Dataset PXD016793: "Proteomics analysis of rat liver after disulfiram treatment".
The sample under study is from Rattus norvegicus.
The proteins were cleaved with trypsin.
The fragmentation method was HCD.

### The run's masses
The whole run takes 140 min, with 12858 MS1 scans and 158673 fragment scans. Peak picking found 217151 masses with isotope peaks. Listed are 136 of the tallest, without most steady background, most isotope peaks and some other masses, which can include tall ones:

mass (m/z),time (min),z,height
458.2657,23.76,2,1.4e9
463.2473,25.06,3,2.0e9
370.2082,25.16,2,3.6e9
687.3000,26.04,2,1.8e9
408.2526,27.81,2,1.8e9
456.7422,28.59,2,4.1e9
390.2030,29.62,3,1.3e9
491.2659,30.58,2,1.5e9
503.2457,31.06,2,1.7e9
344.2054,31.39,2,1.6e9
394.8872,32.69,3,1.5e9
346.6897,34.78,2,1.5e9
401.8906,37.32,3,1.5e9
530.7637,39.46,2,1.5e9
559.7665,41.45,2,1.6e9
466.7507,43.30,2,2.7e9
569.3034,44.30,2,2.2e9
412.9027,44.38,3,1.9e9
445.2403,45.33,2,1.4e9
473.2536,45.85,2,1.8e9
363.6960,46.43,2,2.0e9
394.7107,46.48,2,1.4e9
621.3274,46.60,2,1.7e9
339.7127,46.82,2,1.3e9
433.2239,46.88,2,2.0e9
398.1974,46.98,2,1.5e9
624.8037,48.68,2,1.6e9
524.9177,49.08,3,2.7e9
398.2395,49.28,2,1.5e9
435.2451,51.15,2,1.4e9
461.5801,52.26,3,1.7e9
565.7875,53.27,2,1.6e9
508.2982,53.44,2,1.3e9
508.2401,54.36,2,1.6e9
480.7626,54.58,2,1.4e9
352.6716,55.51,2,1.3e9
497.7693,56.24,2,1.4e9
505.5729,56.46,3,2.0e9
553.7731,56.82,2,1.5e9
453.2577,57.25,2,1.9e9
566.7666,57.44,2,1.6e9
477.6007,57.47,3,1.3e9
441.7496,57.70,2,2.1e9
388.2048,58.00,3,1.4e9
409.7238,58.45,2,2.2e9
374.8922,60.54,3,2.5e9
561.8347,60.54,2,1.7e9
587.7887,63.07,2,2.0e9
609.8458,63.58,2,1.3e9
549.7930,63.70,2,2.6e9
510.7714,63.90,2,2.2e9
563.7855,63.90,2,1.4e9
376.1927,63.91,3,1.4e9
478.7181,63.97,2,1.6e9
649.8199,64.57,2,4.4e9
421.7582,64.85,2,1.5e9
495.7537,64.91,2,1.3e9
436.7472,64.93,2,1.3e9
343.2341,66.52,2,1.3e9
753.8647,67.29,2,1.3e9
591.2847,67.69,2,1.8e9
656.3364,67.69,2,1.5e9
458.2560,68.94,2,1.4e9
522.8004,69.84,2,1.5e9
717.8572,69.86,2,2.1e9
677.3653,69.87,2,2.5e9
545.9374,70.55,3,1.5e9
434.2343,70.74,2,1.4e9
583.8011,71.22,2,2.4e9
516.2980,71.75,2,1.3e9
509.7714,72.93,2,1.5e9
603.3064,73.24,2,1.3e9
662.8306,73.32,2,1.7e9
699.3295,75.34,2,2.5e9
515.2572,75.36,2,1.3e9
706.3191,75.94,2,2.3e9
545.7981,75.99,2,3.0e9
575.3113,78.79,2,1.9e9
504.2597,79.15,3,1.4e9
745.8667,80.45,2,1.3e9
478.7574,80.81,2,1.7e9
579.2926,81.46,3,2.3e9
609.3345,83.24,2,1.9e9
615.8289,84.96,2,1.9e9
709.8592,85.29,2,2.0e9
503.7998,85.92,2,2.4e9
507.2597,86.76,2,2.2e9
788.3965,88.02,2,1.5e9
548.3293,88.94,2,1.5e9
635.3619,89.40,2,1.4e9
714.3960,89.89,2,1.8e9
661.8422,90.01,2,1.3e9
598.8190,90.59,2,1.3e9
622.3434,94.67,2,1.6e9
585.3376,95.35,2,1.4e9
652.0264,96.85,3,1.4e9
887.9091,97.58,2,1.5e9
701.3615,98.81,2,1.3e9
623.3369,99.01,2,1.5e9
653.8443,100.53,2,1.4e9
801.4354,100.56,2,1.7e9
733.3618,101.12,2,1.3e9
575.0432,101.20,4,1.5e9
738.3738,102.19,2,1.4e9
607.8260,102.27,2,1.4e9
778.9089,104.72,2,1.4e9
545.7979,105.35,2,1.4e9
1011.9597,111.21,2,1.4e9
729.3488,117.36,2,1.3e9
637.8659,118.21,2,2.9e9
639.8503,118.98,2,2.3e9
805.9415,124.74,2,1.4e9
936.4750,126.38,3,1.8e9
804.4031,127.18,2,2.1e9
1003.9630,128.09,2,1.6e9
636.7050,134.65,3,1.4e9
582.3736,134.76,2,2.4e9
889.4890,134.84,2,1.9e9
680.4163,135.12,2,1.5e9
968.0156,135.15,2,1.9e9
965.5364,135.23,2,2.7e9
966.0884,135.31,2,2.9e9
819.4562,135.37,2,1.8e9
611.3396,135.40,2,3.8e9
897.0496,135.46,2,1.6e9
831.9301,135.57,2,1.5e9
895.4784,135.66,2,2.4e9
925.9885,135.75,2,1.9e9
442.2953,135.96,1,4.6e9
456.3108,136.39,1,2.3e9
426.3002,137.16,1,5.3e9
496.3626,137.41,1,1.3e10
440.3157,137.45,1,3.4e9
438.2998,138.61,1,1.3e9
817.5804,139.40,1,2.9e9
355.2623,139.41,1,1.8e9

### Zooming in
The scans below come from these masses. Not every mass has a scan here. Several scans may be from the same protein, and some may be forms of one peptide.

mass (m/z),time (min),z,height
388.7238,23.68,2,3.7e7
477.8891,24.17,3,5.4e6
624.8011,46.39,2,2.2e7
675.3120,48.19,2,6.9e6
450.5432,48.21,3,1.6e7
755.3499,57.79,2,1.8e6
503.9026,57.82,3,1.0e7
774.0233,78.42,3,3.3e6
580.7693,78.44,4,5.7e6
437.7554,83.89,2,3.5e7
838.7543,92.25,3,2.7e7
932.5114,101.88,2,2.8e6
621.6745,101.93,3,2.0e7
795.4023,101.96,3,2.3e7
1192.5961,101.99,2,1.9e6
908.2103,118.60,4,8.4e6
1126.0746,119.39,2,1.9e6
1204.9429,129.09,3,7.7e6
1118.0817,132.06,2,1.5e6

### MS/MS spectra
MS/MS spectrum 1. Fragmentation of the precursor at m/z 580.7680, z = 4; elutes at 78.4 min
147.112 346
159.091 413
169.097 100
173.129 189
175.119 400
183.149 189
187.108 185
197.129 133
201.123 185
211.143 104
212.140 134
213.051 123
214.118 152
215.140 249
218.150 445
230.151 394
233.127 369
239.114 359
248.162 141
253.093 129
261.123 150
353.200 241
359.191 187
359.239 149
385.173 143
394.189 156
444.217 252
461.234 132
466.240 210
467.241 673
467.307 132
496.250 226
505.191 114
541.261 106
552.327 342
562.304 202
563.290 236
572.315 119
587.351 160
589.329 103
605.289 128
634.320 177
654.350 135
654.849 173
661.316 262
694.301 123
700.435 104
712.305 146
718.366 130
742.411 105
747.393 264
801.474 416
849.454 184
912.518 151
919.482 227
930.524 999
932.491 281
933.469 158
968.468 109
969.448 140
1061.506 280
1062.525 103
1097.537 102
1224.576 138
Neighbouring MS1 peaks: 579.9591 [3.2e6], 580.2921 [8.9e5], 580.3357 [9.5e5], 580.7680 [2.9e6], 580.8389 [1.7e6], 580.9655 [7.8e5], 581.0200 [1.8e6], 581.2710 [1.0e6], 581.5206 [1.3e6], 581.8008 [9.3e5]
Best match: LQHDMSWTPYEDVEKQDAK, probability 0.99
From: Similar to human chromosome 1 open reading frame 50 (C5h1orf50, D4A7G9)
Ions assigned:
147.11 y1
159.09 imm W
201.12 y2-NH3
218.15 y2
461.23 y4
505.19 internal-PYED
589.33 y5
661.32 y11++
694.30 b6-H2O
712.31 b6
718.37 y6
1061.51 y9
1224.58 y10

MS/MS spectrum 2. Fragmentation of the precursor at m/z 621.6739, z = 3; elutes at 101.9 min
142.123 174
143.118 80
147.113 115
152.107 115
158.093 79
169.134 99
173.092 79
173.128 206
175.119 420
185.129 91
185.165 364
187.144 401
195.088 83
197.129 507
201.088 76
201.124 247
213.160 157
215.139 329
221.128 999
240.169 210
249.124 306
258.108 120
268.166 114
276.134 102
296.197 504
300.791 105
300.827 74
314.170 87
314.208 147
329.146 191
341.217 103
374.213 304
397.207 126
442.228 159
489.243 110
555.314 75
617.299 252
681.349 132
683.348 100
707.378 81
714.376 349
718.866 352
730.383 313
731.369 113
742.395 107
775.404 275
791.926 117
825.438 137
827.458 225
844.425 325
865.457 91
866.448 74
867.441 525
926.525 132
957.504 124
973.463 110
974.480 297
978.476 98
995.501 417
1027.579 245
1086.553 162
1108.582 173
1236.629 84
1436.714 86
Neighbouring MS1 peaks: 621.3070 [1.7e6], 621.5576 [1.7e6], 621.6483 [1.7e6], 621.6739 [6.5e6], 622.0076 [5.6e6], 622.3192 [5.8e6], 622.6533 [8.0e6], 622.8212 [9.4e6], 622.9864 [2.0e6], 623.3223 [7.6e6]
Best match: LTVIAEQIQHLQDQAR, probability 0.99
From: Similar to human chromosome 1 open reading frame 50 (C5h1orf50, D4A7G9)
Ions assigned:
158.09 y1-NH3
173.09 internal-AE-CO
173.13 internal-TV-CO
175.12 y1
185.13 internal-IA
185.17 internal-VI-CO
187.14 a2
197.13 b2-H2O
201.09 internal-AE
201.12 internal-TV
213.16 internal-VI
215.14 b2
258.11 internal-EQ
296.20 b3-H2O
314.17 internal-IAE
314.21 b3
329.15 internal-AEQ
374.21 y3
442.23 internal-IAEQ
489.24 y4
617.30 y5
683.35 y11++
718.87 y12++
730.38 y6
775.40 y13++
866.45 y15-H2O++
867.44 y7
978.48 y8-NH3
995.50 y8
1108.58 y9
1236.63 y10
1436.71 y12

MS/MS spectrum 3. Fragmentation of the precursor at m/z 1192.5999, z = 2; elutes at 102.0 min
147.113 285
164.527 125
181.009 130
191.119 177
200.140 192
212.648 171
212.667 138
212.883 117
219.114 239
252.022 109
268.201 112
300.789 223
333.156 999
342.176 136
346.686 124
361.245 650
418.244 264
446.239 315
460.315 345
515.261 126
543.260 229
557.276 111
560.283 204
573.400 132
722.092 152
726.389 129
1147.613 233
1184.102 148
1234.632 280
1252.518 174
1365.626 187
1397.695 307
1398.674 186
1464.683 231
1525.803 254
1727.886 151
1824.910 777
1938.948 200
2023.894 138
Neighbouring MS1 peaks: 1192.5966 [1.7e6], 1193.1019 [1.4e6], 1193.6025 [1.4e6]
Best match: AFNINPSDKYSGTC[Carbamidomethyl]GAQLVTLK, probability 0.99
From: Lysosome-associated membrane glycoprotein 1 (Lamp1, P14562)
Ions assigned:
147.11 y1
191.12 a2
219.11 b2
333.16 b3
342.18 internal-NIN
361.25 y3
418.24 a4
446.24 b4
460.32 y4
543.26 b5-NH3
560.28 b5
573.40 y5
1147.61 y11
1184.10 precursor-NH3++
1234.63 y12
1397.70 y13
1525.80 y14
1727.89 y16
1824.91 y17
1938.95 y18

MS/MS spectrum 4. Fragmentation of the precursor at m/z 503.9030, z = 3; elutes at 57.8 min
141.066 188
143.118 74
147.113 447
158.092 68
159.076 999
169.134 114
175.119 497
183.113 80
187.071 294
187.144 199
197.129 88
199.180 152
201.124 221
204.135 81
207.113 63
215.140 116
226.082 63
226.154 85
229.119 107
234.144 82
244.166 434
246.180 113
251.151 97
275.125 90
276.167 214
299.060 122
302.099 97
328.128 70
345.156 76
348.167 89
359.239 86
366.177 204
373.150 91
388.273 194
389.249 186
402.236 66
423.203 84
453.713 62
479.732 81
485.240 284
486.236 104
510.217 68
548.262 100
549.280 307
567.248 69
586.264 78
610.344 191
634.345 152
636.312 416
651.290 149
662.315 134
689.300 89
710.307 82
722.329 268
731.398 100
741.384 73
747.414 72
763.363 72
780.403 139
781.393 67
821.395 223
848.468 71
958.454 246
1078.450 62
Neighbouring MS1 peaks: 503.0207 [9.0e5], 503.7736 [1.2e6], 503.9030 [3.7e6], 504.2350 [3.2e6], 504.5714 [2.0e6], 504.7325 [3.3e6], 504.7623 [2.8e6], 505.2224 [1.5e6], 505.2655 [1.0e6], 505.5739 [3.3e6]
Best match: DADLHHVAC[Carbamidomethyl]NMVK, probability 0.99
From: Similar to human chromosome 1 open reading frame 50 (C5h1orf50, D4A7G9)
Ions assigned:
147.11 y1
159.08 a2
187.07 b2
246.18 y2
302.10 b3
345.16 b6++
366.18 internal-DLH
479.73 y8++
510.22 b9++
548.26 y9++
567.25 b10++
651.29 y5
662.32 y11++
689.30 b6
722.33 y6
821.40 y7
958.45 y8

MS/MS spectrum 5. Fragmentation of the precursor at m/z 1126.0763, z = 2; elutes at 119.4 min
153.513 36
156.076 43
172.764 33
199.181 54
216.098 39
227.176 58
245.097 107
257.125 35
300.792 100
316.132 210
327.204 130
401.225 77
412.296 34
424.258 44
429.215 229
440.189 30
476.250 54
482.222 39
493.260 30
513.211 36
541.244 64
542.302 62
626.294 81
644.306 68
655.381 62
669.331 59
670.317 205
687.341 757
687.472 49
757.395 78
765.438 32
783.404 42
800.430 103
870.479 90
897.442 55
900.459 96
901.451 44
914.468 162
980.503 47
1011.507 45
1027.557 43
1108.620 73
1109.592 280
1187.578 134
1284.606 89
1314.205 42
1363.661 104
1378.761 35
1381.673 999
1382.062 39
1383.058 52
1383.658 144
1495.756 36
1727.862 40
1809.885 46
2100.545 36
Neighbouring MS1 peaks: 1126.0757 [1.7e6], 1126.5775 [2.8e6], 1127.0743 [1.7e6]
Best match: LLSQPM[Oxidation]ALPPGTEPTFQGLTH, probability 0.99
From: Similar to human chromosome 1 open reading frame 50 (C5h1orf50, D4A7G9)
Ions assigned:
156.08 y1
199.18 a2
227.18 b2
257.13 y2
316.13 internal-PM[Oxidation]A
424.26 b4-H2O
429.22 internal-PM[Oxidation]AL
482.22 internal-PPGTE
669.33 b6-NH3
757.40 b7
783.40 y15++
870.48 b8
900.46 y8
1011.51 y9-H2O
1187.58 y11
1284.61 y12
1363.66 y13-H2O
1381.67 y13
1809.89 y17

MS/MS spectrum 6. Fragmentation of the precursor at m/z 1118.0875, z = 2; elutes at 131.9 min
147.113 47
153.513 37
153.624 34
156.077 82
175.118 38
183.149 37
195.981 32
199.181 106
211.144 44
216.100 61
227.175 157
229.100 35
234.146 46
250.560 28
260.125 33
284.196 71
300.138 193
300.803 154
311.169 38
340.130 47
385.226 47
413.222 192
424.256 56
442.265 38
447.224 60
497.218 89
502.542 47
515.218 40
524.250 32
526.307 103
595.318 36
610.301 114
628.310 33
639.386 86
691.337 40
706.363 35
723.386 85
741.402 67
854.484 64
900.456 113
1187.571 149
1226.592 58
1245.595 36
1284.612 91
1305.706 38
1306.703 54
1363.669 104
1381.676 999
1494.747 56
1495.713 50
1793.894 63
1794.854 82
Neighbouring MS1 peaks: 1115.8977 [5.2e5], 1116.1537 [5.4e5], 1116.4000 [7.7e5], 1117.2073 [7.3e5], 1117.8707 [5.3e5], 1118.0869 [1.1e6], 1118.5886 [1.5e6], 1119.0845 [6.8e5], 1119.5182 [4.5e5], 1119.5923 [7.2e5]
Compared with scan 5, the neutral mass is about 15.98 Da lighter. Recurring here: scan 5's b2, y1, y8, y11, y12 and y13. Shifted by that mass: scan 5's b7 to 741.40, b8 to 854.48, y17 to 1793.89.
Best match: LLSQPMALPPGTEPTFQGLTH, probability 0.90
From: Similar to human chromosome 1 open reading frame 50 (C5h1orf50, D4A7G9)
Ions assigned:
156.08 y1
183.15 internal-LP-CO
199.18 a2
211.14 internal-LP
216.10 internal-SQ
227.18 b2
229.10 internal-PM
300.14 internal-PMA
413.22 internal-PMAL
424.26 b4-H2O
442.27 b4
691.34 y13++
723.39 b7-H2O
741.40 b7
854.48 b8
900.46 y8
1187.57 y11
1284.61 y12
1363.67 y13-H2O
1381.68 y13
1494.75 y14
1793.89 y17

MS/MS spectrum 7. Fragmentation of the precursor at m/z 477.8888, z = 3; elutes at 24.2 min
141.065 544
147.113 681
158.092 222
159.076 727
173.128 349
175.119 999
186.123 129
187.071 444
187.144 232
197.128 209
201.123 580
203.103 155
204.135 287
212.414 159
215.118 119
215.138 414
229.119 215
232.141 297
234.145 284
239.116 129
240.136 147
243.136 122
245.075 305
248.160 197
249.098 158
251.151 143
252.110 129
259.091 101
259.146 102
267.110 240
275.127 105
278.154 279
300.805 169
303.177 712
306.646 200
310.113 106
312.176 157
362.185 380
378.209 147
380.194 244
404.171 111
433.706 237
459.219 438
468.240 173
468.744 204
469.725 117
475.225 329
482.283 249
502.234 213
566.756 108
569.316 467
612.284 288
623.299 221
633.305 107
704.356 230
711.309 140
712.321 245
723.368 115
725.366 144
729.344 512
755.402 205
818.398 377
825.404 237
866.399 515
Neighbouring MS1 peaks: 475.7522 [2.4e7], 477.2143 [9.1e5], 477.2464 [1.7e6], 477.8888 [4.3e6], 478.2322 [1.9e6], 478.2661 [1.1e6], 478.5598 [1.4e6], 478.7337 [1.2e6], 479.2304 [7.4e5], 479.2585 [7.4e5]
Best match: GEIEHHC[Carbamidomethyl]SGLHR, probability 0.99
From: Golgi apparatus protein 1 (Glg1, Q62638)
Ions assigned:
158.09 y1-NH3
159.08 a2
175.12 y1
187.07 b2
312.18 y2
362.19 internal-IEH-H2O
380.19 internal-IEH
433.71 y7++
482.28 y4
502.23 y8++
566.76 y9++
569.32 y5
623.30 y10++
712.32 y6-NH3
729.34 y6
866.40 y7

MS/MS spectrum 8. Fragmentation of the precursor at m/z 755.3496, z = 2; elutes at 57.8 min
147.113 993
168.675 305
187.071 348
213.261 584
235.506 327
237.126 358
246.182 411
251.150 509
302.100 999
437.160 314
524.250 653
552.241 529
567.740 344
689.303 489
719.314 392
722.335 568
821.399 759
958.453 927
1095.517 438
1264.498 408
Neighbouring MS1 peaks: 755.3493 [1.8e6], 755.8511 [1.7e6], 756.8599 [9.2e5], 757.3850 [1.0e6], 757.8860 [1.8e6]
Same neutral mass as scan 4, in a different charge state and at about the same time. Recurring here: scan 4's b2, b3, b6, y1, y2, y6, y7 and y8.
Best match: DADLHHVAC[Carbamidomethyl]NMVK, probability 0.99
From: Similar to human chromosome 1 open reading frame 50 (C5h1orf50, D4A7G9)
Ions assigned:
147.11 y1
187.07 b2
246.18 y2
251.15 internal-LH
302.10 b3
552.24 b5
689.30 b6
722.34 y6
821.40 y7
958.45 y8
1095.52 y9
1264.50 b11

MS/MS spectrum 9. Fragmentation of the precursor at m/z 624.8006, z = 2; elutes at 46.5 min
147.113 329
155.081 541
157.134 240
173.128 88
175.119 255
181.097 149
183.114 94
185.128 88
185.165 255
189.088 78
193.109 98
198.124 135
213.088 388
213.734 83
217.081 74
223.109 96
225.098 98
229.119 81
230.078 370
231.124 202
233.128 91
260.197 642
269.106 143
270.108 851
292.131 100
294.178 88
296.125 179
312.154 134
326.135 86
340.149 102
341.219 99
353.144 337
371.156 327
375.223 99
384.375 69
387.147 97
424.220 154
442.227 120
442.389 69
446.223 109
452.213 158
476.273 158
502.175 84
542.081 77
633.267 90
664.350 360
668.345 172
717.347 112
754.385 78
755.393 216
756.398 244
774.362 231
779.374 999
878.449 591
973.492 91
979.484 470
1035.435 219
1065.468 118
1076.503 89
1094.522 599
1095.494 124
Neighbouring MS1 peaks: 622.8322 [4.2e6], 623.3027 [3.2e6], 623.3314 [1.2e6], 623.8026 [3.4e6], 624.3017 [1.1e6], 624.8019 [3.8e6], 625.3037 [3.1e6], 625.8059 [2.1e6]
Best match: GPDTVDSTTDIK, probability 0.99
From: Lysosome-associated membrane glycoprotein 1 (Lamp1, P14562)
Ions assigned:
147.11 y1
155.08 b2
189.09 internal-ST
213.09 internal-PD
217.08 internal-DT
229.12 internal-DI
260.20 y2
270.11 b3
353.14 b4-H2O
371.16 b4
375.22 y3
452.21 b5-H2O
476.27 y4
664.35 y6
779.37 y7
878.45 y8
1076.50 y10-H2O
1094.52 y10

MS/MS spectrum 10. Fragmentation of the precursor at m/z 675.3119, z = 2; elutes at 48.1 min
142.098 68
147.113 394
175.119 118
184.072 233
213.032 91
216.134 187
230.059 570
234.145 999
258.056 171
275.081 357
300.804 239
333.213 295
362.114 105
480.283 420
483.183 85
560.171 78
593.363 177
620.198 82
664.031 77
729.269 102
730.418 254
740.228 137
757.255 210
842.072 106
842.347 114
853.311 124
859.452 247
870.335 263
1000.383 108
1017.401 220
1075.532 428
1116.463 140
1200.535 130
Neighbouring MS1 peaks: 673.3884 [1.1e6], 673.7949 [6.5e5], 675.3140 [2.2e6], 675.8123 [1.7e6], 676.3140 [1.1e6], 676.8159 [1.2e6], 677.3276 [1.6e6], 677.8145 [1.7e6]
Best match: C[Carbamidomethyl]NSEEHIFVSK, probability 0.99
From: Lysosome-associated membrane glycoprotein 1 (Lamp1, P14562)
Ions assigned:
147.11 y1
216.13 y2-H2O
234.15 y2
258.06 b2-NH3
275.08 b2
333.21 y3
362.11 b3
480.28 y4
483.18 internal-SEEH
593.36 y5
620.20 b5
730.42 y6
740.23 b6-NH3
757.26 b6
842.35 a7
853.31 b7-NH3
859.45 y7
870.34 b7
1000.38 b8-NH3
1017.40 b8
1075.53 y9
1116.46 b9

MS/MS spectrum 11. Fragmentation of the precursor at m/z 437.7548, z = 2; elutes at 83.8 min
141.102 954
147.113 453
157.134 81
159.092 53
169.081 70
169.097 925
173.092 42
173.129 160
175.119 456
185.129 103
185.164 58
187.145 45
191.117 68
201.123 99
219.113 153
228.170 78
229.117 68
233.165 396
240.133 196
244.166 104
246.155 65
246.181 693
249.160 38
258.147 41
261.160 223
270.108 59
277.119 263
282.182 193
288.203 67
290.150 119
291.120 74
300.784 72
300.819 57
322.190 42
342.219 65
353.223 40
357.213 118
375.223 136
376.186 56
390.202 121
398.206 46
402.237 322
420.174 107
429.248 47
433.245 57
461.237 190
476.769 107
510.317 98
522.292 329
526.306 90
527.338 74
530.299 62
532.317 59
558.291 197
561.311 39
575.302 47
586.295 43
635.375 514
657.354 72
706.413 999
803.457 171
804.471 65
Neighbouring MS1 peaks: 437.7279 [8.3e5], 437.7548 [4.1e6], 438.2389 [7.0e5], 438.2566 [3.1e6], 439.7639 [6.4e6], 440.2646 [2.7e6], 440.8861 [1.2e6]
Best match: APALFEVK, probability 0.99
From: Lysosome-associated membrane glycoprotein 1 (Lamp1, P14562)
Ions assigned:
141.10 a2
147.11 y1
157.13 internal-AL-CO
169.10 b2
185.13 internal-AL
201.12 internal-EV-CO
228.17 y2-H2O
229.12 internal-EV
233.17 internal-LF-CO
240.13 b3
246.18 y2
261.16 internal-LF
277.12 internal-FE
282.18 internal-PAL
357.21 y3-H2O
375.22 y3
376.19 internal-FEV
390.20 internal-LFE
402.24 y7++
429.25 internal-PALF
461.24 internal-ALFE
522.29 y4
558.29 internal-PALFE
635.38 y5
706.41 y6
803.46 y7

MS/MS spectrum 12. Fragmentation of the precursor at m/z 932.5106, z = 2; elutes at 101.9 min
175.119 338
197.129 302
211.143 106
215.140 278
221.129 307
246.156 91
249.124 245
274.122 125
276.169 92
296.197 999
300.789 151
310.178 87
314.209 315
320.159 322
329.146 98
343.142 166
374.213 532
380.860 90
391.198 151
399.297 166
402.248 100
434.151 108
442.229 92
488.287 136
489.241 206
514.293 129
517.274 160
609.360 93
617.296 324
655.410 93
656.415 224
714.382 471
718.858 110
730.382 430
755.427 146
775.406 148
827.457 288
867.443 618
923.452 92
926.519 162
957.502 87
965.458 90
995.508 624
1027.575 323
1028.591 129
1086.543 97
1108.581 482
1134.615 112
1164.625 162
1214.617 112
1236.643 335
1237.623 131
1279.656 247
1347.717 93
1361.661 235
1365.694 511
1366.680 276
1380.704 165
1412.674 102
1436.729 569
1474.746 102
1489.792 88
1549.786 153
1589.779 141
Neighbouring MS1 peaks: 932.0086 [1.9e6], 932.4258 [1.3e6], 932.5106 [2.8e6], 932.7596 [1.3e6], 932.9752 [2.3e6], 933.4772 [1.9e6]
Best match: LTVIAEQIQHLQDQAR selected as M+1, probability 0.99
From: Similar to human chromosome 1 open reading frame 50 (C5h1orf50, D4A7G9)
Ions assigned:
175.12 y1
197.13 b2-H2O
215.14 b2
246.16 y2
296.20 b3-H2O
314.21 b3
329.15 internal-AEQ
374.21 y3
442.23 internal-IAEQ
489.24 y4
609.36 b6-H2O
617.30 y5
718.86 y12++
730.38 y6
755.43 b7
775.41 y13++
867.44 y7
995.51 y8
1108.58 y9
1236.64 y10
1365.69 y11
1436.73 y12
1489.79 b13
1549.79 y13

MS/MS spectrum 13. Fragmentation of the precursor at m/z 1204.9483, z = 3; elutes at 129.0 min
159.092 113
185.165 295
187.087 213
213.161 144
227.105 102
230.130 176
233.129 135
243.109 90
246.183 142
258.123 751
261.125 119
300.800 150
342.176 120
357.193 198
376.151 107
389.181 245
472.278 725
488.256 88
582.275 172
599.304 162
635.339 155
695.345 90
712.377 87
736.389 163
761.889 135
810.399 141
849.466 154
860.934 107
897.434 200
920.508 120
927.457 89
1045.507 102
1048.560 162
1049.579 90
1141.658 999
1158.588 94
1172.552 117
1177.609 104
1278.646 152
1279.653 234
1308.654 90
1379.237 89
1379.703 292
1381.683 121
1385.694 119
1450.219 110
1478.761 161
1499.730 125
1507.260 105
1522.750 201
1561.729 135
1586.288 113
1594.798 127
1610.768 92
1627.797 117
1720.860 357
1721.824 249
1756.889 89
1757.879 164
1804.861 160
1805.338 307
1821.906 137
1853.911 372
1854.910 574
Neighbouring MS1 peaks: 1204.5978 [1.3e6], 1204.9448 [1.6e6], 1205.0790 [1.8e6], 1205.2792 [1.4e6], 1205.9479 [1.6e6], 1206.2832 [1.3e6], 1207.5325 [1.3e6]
Best match: GTGNLGVQEAAGPGGALVELTPTPGGMALVSPYHTHR, probability 0.90
From: Similar to human chromosome 1 open reading frame 50 (C5h1orf50, D4A7G9)
Ions assigned:
599.30 b7
695.35 y5-H2O
761.89 y14++
810.40 y6
860.93 y16++
897.43 y7
927.46 b10
1279.65 y25++
1379.24 y28++
1522.75 y14
1720.86 y16
1804.86 y17-NH3
1821.91 y17
Apparently also in the isolation window: AWVNQLETQTGEASKLPYDVTTEQALTYPEVK (3+), giving y2 246.18, b2 258.12, b3 357.19, y4 472.28, y5 635.34, b6 712.38, y6 736.39, y8 920.51, y10 1177.61, y12 1379.70, b16 1756.89, y16 1853.91

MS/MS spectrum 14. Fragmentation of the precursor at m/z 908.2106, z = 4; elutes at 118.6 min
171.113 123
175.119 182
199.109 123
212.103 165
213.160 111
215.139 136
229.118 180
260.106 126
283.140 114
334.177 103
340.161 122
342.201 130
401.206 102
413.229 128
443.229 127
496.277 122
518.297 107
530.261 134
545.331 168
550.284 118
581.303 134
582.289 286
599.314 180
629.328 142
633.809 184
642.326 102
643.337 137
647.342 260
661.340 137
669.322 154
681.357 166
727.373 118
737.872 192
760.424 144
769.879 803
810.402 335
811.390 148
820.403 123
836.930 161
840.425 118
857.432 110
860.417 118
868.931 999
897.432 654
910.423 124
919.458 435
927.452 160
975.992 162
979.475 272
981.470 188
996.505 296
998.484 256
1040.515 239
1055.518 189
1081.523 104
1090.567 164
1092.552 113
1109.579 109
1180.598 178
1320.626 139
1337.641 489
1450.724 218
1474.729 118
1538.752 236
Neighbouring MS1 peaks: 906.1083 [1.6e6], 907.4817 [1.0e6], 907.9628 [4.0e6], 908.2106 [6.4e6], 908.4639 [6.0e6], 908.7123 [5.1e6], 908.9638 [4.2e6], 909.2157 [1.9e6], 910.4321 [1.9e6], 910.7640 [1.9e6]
Best match: GTGNLGVQEAAGPGGALVELTPTPGGM[Oxidation]ALVSPYHTHR selected as M+1, probability 0.65; GTGNLGVQEAAGPGGALVELTPTP[Oxidation]GGMALVSPYHTHR selected as M+1, probability 0.30
From: Similar to human chromosome 1 open reading frame 50 (C5h1orf50, D4A7G9)
Ions assigned under the best match:
171.11 internal-LG
175.12 y1
199.11 internal-TP
212.10 internal-GPG
213.16 internal-LV
215.14 internal-LT
229.12 internal-VE
283.14 internal-AGPG
342.20 internal-LVE
413.23 y3
443.23 b5
550.28 y4
581.30 b7-H2O
582.29 b7-NH3
599.31 b7
727.37 b8
769.88 y14++
810.40 y6
811.39 y15-H2O++
820.40 y15++
836.93 y16-CH4SO++
860.42 y16-NH3++
868.93 y16++
897.43 y7
910.42 b10-NH3
919.46 y17++
927.45 b10
975.99 y18++
979.48 y8-NH3
981.47 b11-NH3
996.51 y8
998.48 b11
1040.52 y19++
1055.52 b12
1092.55 y9-NH3
1109.58 y9
1320.63 b16-NH3
1337.64 b16
1450.72 b17
1538.75 y14

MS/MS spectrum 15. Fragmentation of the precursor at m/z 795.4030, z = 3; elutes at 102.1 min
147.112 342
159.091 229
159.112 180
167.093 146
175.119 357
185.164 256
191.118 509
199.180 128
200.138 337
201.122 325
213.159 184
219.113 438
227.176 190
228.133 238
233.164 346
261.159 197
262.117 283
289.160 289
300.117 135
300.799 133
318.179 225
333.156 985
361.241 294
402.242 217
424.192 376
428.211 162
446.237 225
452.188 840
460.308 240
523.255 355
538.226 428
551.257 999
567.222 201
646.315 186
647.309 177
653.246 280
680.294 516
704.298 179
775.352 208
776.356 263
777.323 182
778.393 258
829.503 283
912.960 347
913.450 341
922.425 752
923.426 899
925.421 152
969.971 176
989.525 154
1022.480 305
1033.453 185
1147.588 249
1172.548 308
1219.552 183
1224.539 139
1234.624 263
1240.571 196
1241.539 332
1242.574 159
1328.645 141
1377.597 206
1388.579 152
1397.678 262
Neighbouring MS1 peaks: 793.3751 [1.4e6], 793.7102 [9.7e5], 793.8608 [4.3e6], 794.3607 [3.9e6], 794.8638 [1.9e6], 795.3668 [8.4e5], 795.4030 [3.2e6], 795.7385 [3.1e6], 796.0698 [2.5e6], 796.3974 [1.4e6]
The same neutral mass as scan 3, at another charge and at about the same time. Recurring here: that scan's b3, b4, y1, y3, y4, y11, y12 and y13.
Best match: AFNINPSDKYSGTC[Carbamidomethyl]GAQLVTLK, probability 0.90
From: Lysosome-associated membrane glycoprotein 1 (Lamp1, P14562)
Ions assigned:
147.11 y1
191.12 a2
219.11 b2
300.12 internal-PSD
333.16 b3
361.24 y3
428.21 internal-PSDK
446.24 b4
460.31 y4
829.50 y8
912.96 y17++
969.97 y18++
989.53 y9
1147.59 y11
1219.55 b11-H2O
1234.62 y12
1397.68 y13

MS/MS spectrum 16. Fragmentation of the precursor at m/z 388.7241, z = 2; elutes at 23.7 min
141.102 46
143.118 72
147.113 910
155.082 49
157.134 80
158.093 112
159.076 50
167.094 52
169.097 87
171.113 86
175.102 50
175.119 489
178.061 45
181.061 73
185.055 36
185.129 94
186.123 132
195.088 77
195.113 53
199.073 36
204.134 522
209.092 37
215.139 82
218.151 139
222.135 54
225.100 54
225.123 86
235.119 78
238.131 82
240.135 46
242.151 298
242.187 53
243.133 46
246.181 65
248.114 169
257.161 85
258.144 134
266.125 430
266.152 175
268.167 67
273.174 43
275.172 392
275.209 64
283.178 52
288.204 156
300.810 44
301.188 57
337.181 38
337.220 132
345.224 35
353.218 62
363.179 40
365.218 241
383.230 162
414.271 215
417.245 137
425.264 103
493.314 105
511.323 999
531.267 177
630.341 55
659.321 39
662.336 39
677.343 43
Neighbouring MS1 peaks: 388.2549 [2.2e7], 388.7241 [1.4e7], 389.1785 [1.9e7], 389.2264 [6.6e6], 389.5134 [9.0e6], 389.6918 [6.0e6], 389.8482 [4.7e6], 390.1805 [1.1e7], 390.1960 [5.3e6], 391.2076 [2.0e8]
Best match: AGHPPAVK, probability 0.35
From: Death-associated protein 1 (Dap, Q9QX67), if the peptide is right
Ions assigned:
147.11 y1
238.13 a3
246.18 y2
248.11 b3-H2O
266.13 b3
266.15 internal-PPA
268.17 internal-PAV
363.18 b4
365.22 internal-PPAV
414.27 y4
511.32 y5
531.27 b6
630.34 b7

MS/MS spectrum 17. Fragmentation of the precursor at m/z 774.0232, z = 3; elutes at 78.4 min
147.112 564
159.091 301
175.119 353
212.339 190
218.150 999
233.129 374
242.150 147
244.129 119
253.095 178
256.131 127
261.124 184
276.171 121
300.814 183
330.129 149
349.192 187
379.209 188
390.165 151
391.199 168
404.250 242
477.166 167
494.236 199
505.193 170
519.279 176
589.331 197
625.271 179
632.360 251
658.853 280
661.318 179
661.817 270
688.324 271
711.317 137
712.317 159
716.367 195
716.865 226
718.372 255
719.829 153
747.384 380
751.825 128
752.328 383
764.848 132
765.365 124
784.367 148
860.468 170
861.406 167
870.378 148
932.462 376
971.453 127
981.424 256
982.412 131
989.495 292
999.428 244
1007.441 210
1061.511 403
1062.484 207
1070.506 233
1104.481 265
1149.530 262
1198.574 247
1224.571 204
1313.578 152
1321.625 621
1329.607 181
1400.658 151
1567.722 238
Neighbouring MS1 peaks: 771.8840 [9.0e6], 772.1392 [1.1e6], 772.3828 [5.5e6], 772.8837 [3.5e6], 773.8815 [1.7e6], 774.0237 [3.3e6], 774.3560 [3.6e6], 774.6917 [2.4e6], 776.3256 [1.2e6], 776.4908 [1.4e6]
Same neutral mass as scan 1, in a different charge state and at about the same time. The peaks in common include scan 1's y1, y2, y5, y6, y9, y10 and y11++.
Best match: LQHDMSWTPYEDVEKQDAK, probability 0.99
From: Similar to human chromosome 1 open reading frame 50 (C5h1orf50, D4A7G9)
Ions assigned:
147.11 y1
159.09 imm W
218.15 y2
242.15 b2
379.21 b3
390.17 internal-PYE
494.24 b4
505.19 internal-PYED
589.33 y5
625.27 b5
661.32 y11++
661.82 y11++ isotope
718.37 y6
932.46 y8
981.42 b8-H2O
982.41 b8-NH3
999.43 b8
1061.51 y9
1224.57 y10
1321.63 y11

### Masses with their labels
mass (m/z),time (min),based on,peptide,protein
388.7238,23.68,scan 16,AGHPPAVK (only a guess),"Dap, if the peptide is right"
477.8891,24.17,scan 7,GEIEHHC[Carbamidomethyl]SGLHR,Glg1
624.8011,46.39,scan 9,GPDTVDSTTDIK,Lamp1
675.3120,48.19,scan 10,C[Carbamidomethyl]NSEEHIFVSK,Lamp1
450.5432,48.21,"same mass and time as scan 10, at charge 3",C[Carbamidomethyl]NSEEHIFVSK,Lamp1
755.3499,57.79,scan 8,DADLHHVAC[Carbamidomethyl]NMVK,C5h1orf50
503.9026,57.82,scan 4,DADLHHVAC[Carbamidomethyl]NMVK,C5h1orf50
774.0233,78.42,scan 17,LQHDMSWTPYEDVEKQDAK,C5h1orf50
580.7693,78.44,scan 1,LQHDMSWTPYEDVEKQDAK,C5h1orf50
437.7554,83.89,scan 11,APALFEVK,Lamp1
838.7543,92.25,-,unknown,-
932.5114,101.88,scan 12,LTVIAEQIQHLQDQAR selected as M+1,C5h1orf50
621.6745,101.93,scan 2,LTVIAEQIQHLQDQAR,C5h1orf50
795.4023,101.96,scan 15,AFNINPSDKYSGTC[Carbamidomethyl]GAQLVTLK,Lamp1
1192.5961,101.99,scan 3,AFNINPSDKYSGTC[Carbamidomethyl]GAQLVTLK,Lamp1
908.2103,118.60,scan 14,GTGNLGVQEAAGPGGALVELTPTPGGM[Oxidation]ALVSPYHTHR selected as M+1 (site uncertain),C5h1orf50
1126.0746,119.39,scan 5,LLSQPM[Oxidation]ALPPGTEPTFQGLTH,C5h1orf50
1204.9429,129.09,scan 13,GTGNLGVQEAAGPGGALVELTPTPGGMALVSPYHTHR,C5h1orf50
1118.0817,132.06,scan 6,LLSQPMALPPGTEPTFQGLTH,C5h1orf50

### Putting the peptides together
- Scans 1, 2, 4, 5, 6, 8, 12, 13, 14 and 17: 5 peptides of Similar to human chromosome 1 open reading frame 50 (C5h1orf50, D4A7G9). These scans cover residues 13-49, 78-93, 102-114, 178-196 and 203-223 of its 223 residues.
- Scans 3, 9, 10, 11 and 15: 4 peptides of Lysosome-associated membrane glycoprotein 1 (Lamp1, P14562). These scans cover residues 22-29, 130-141, 247-268 and 328-338 of its 407 residues.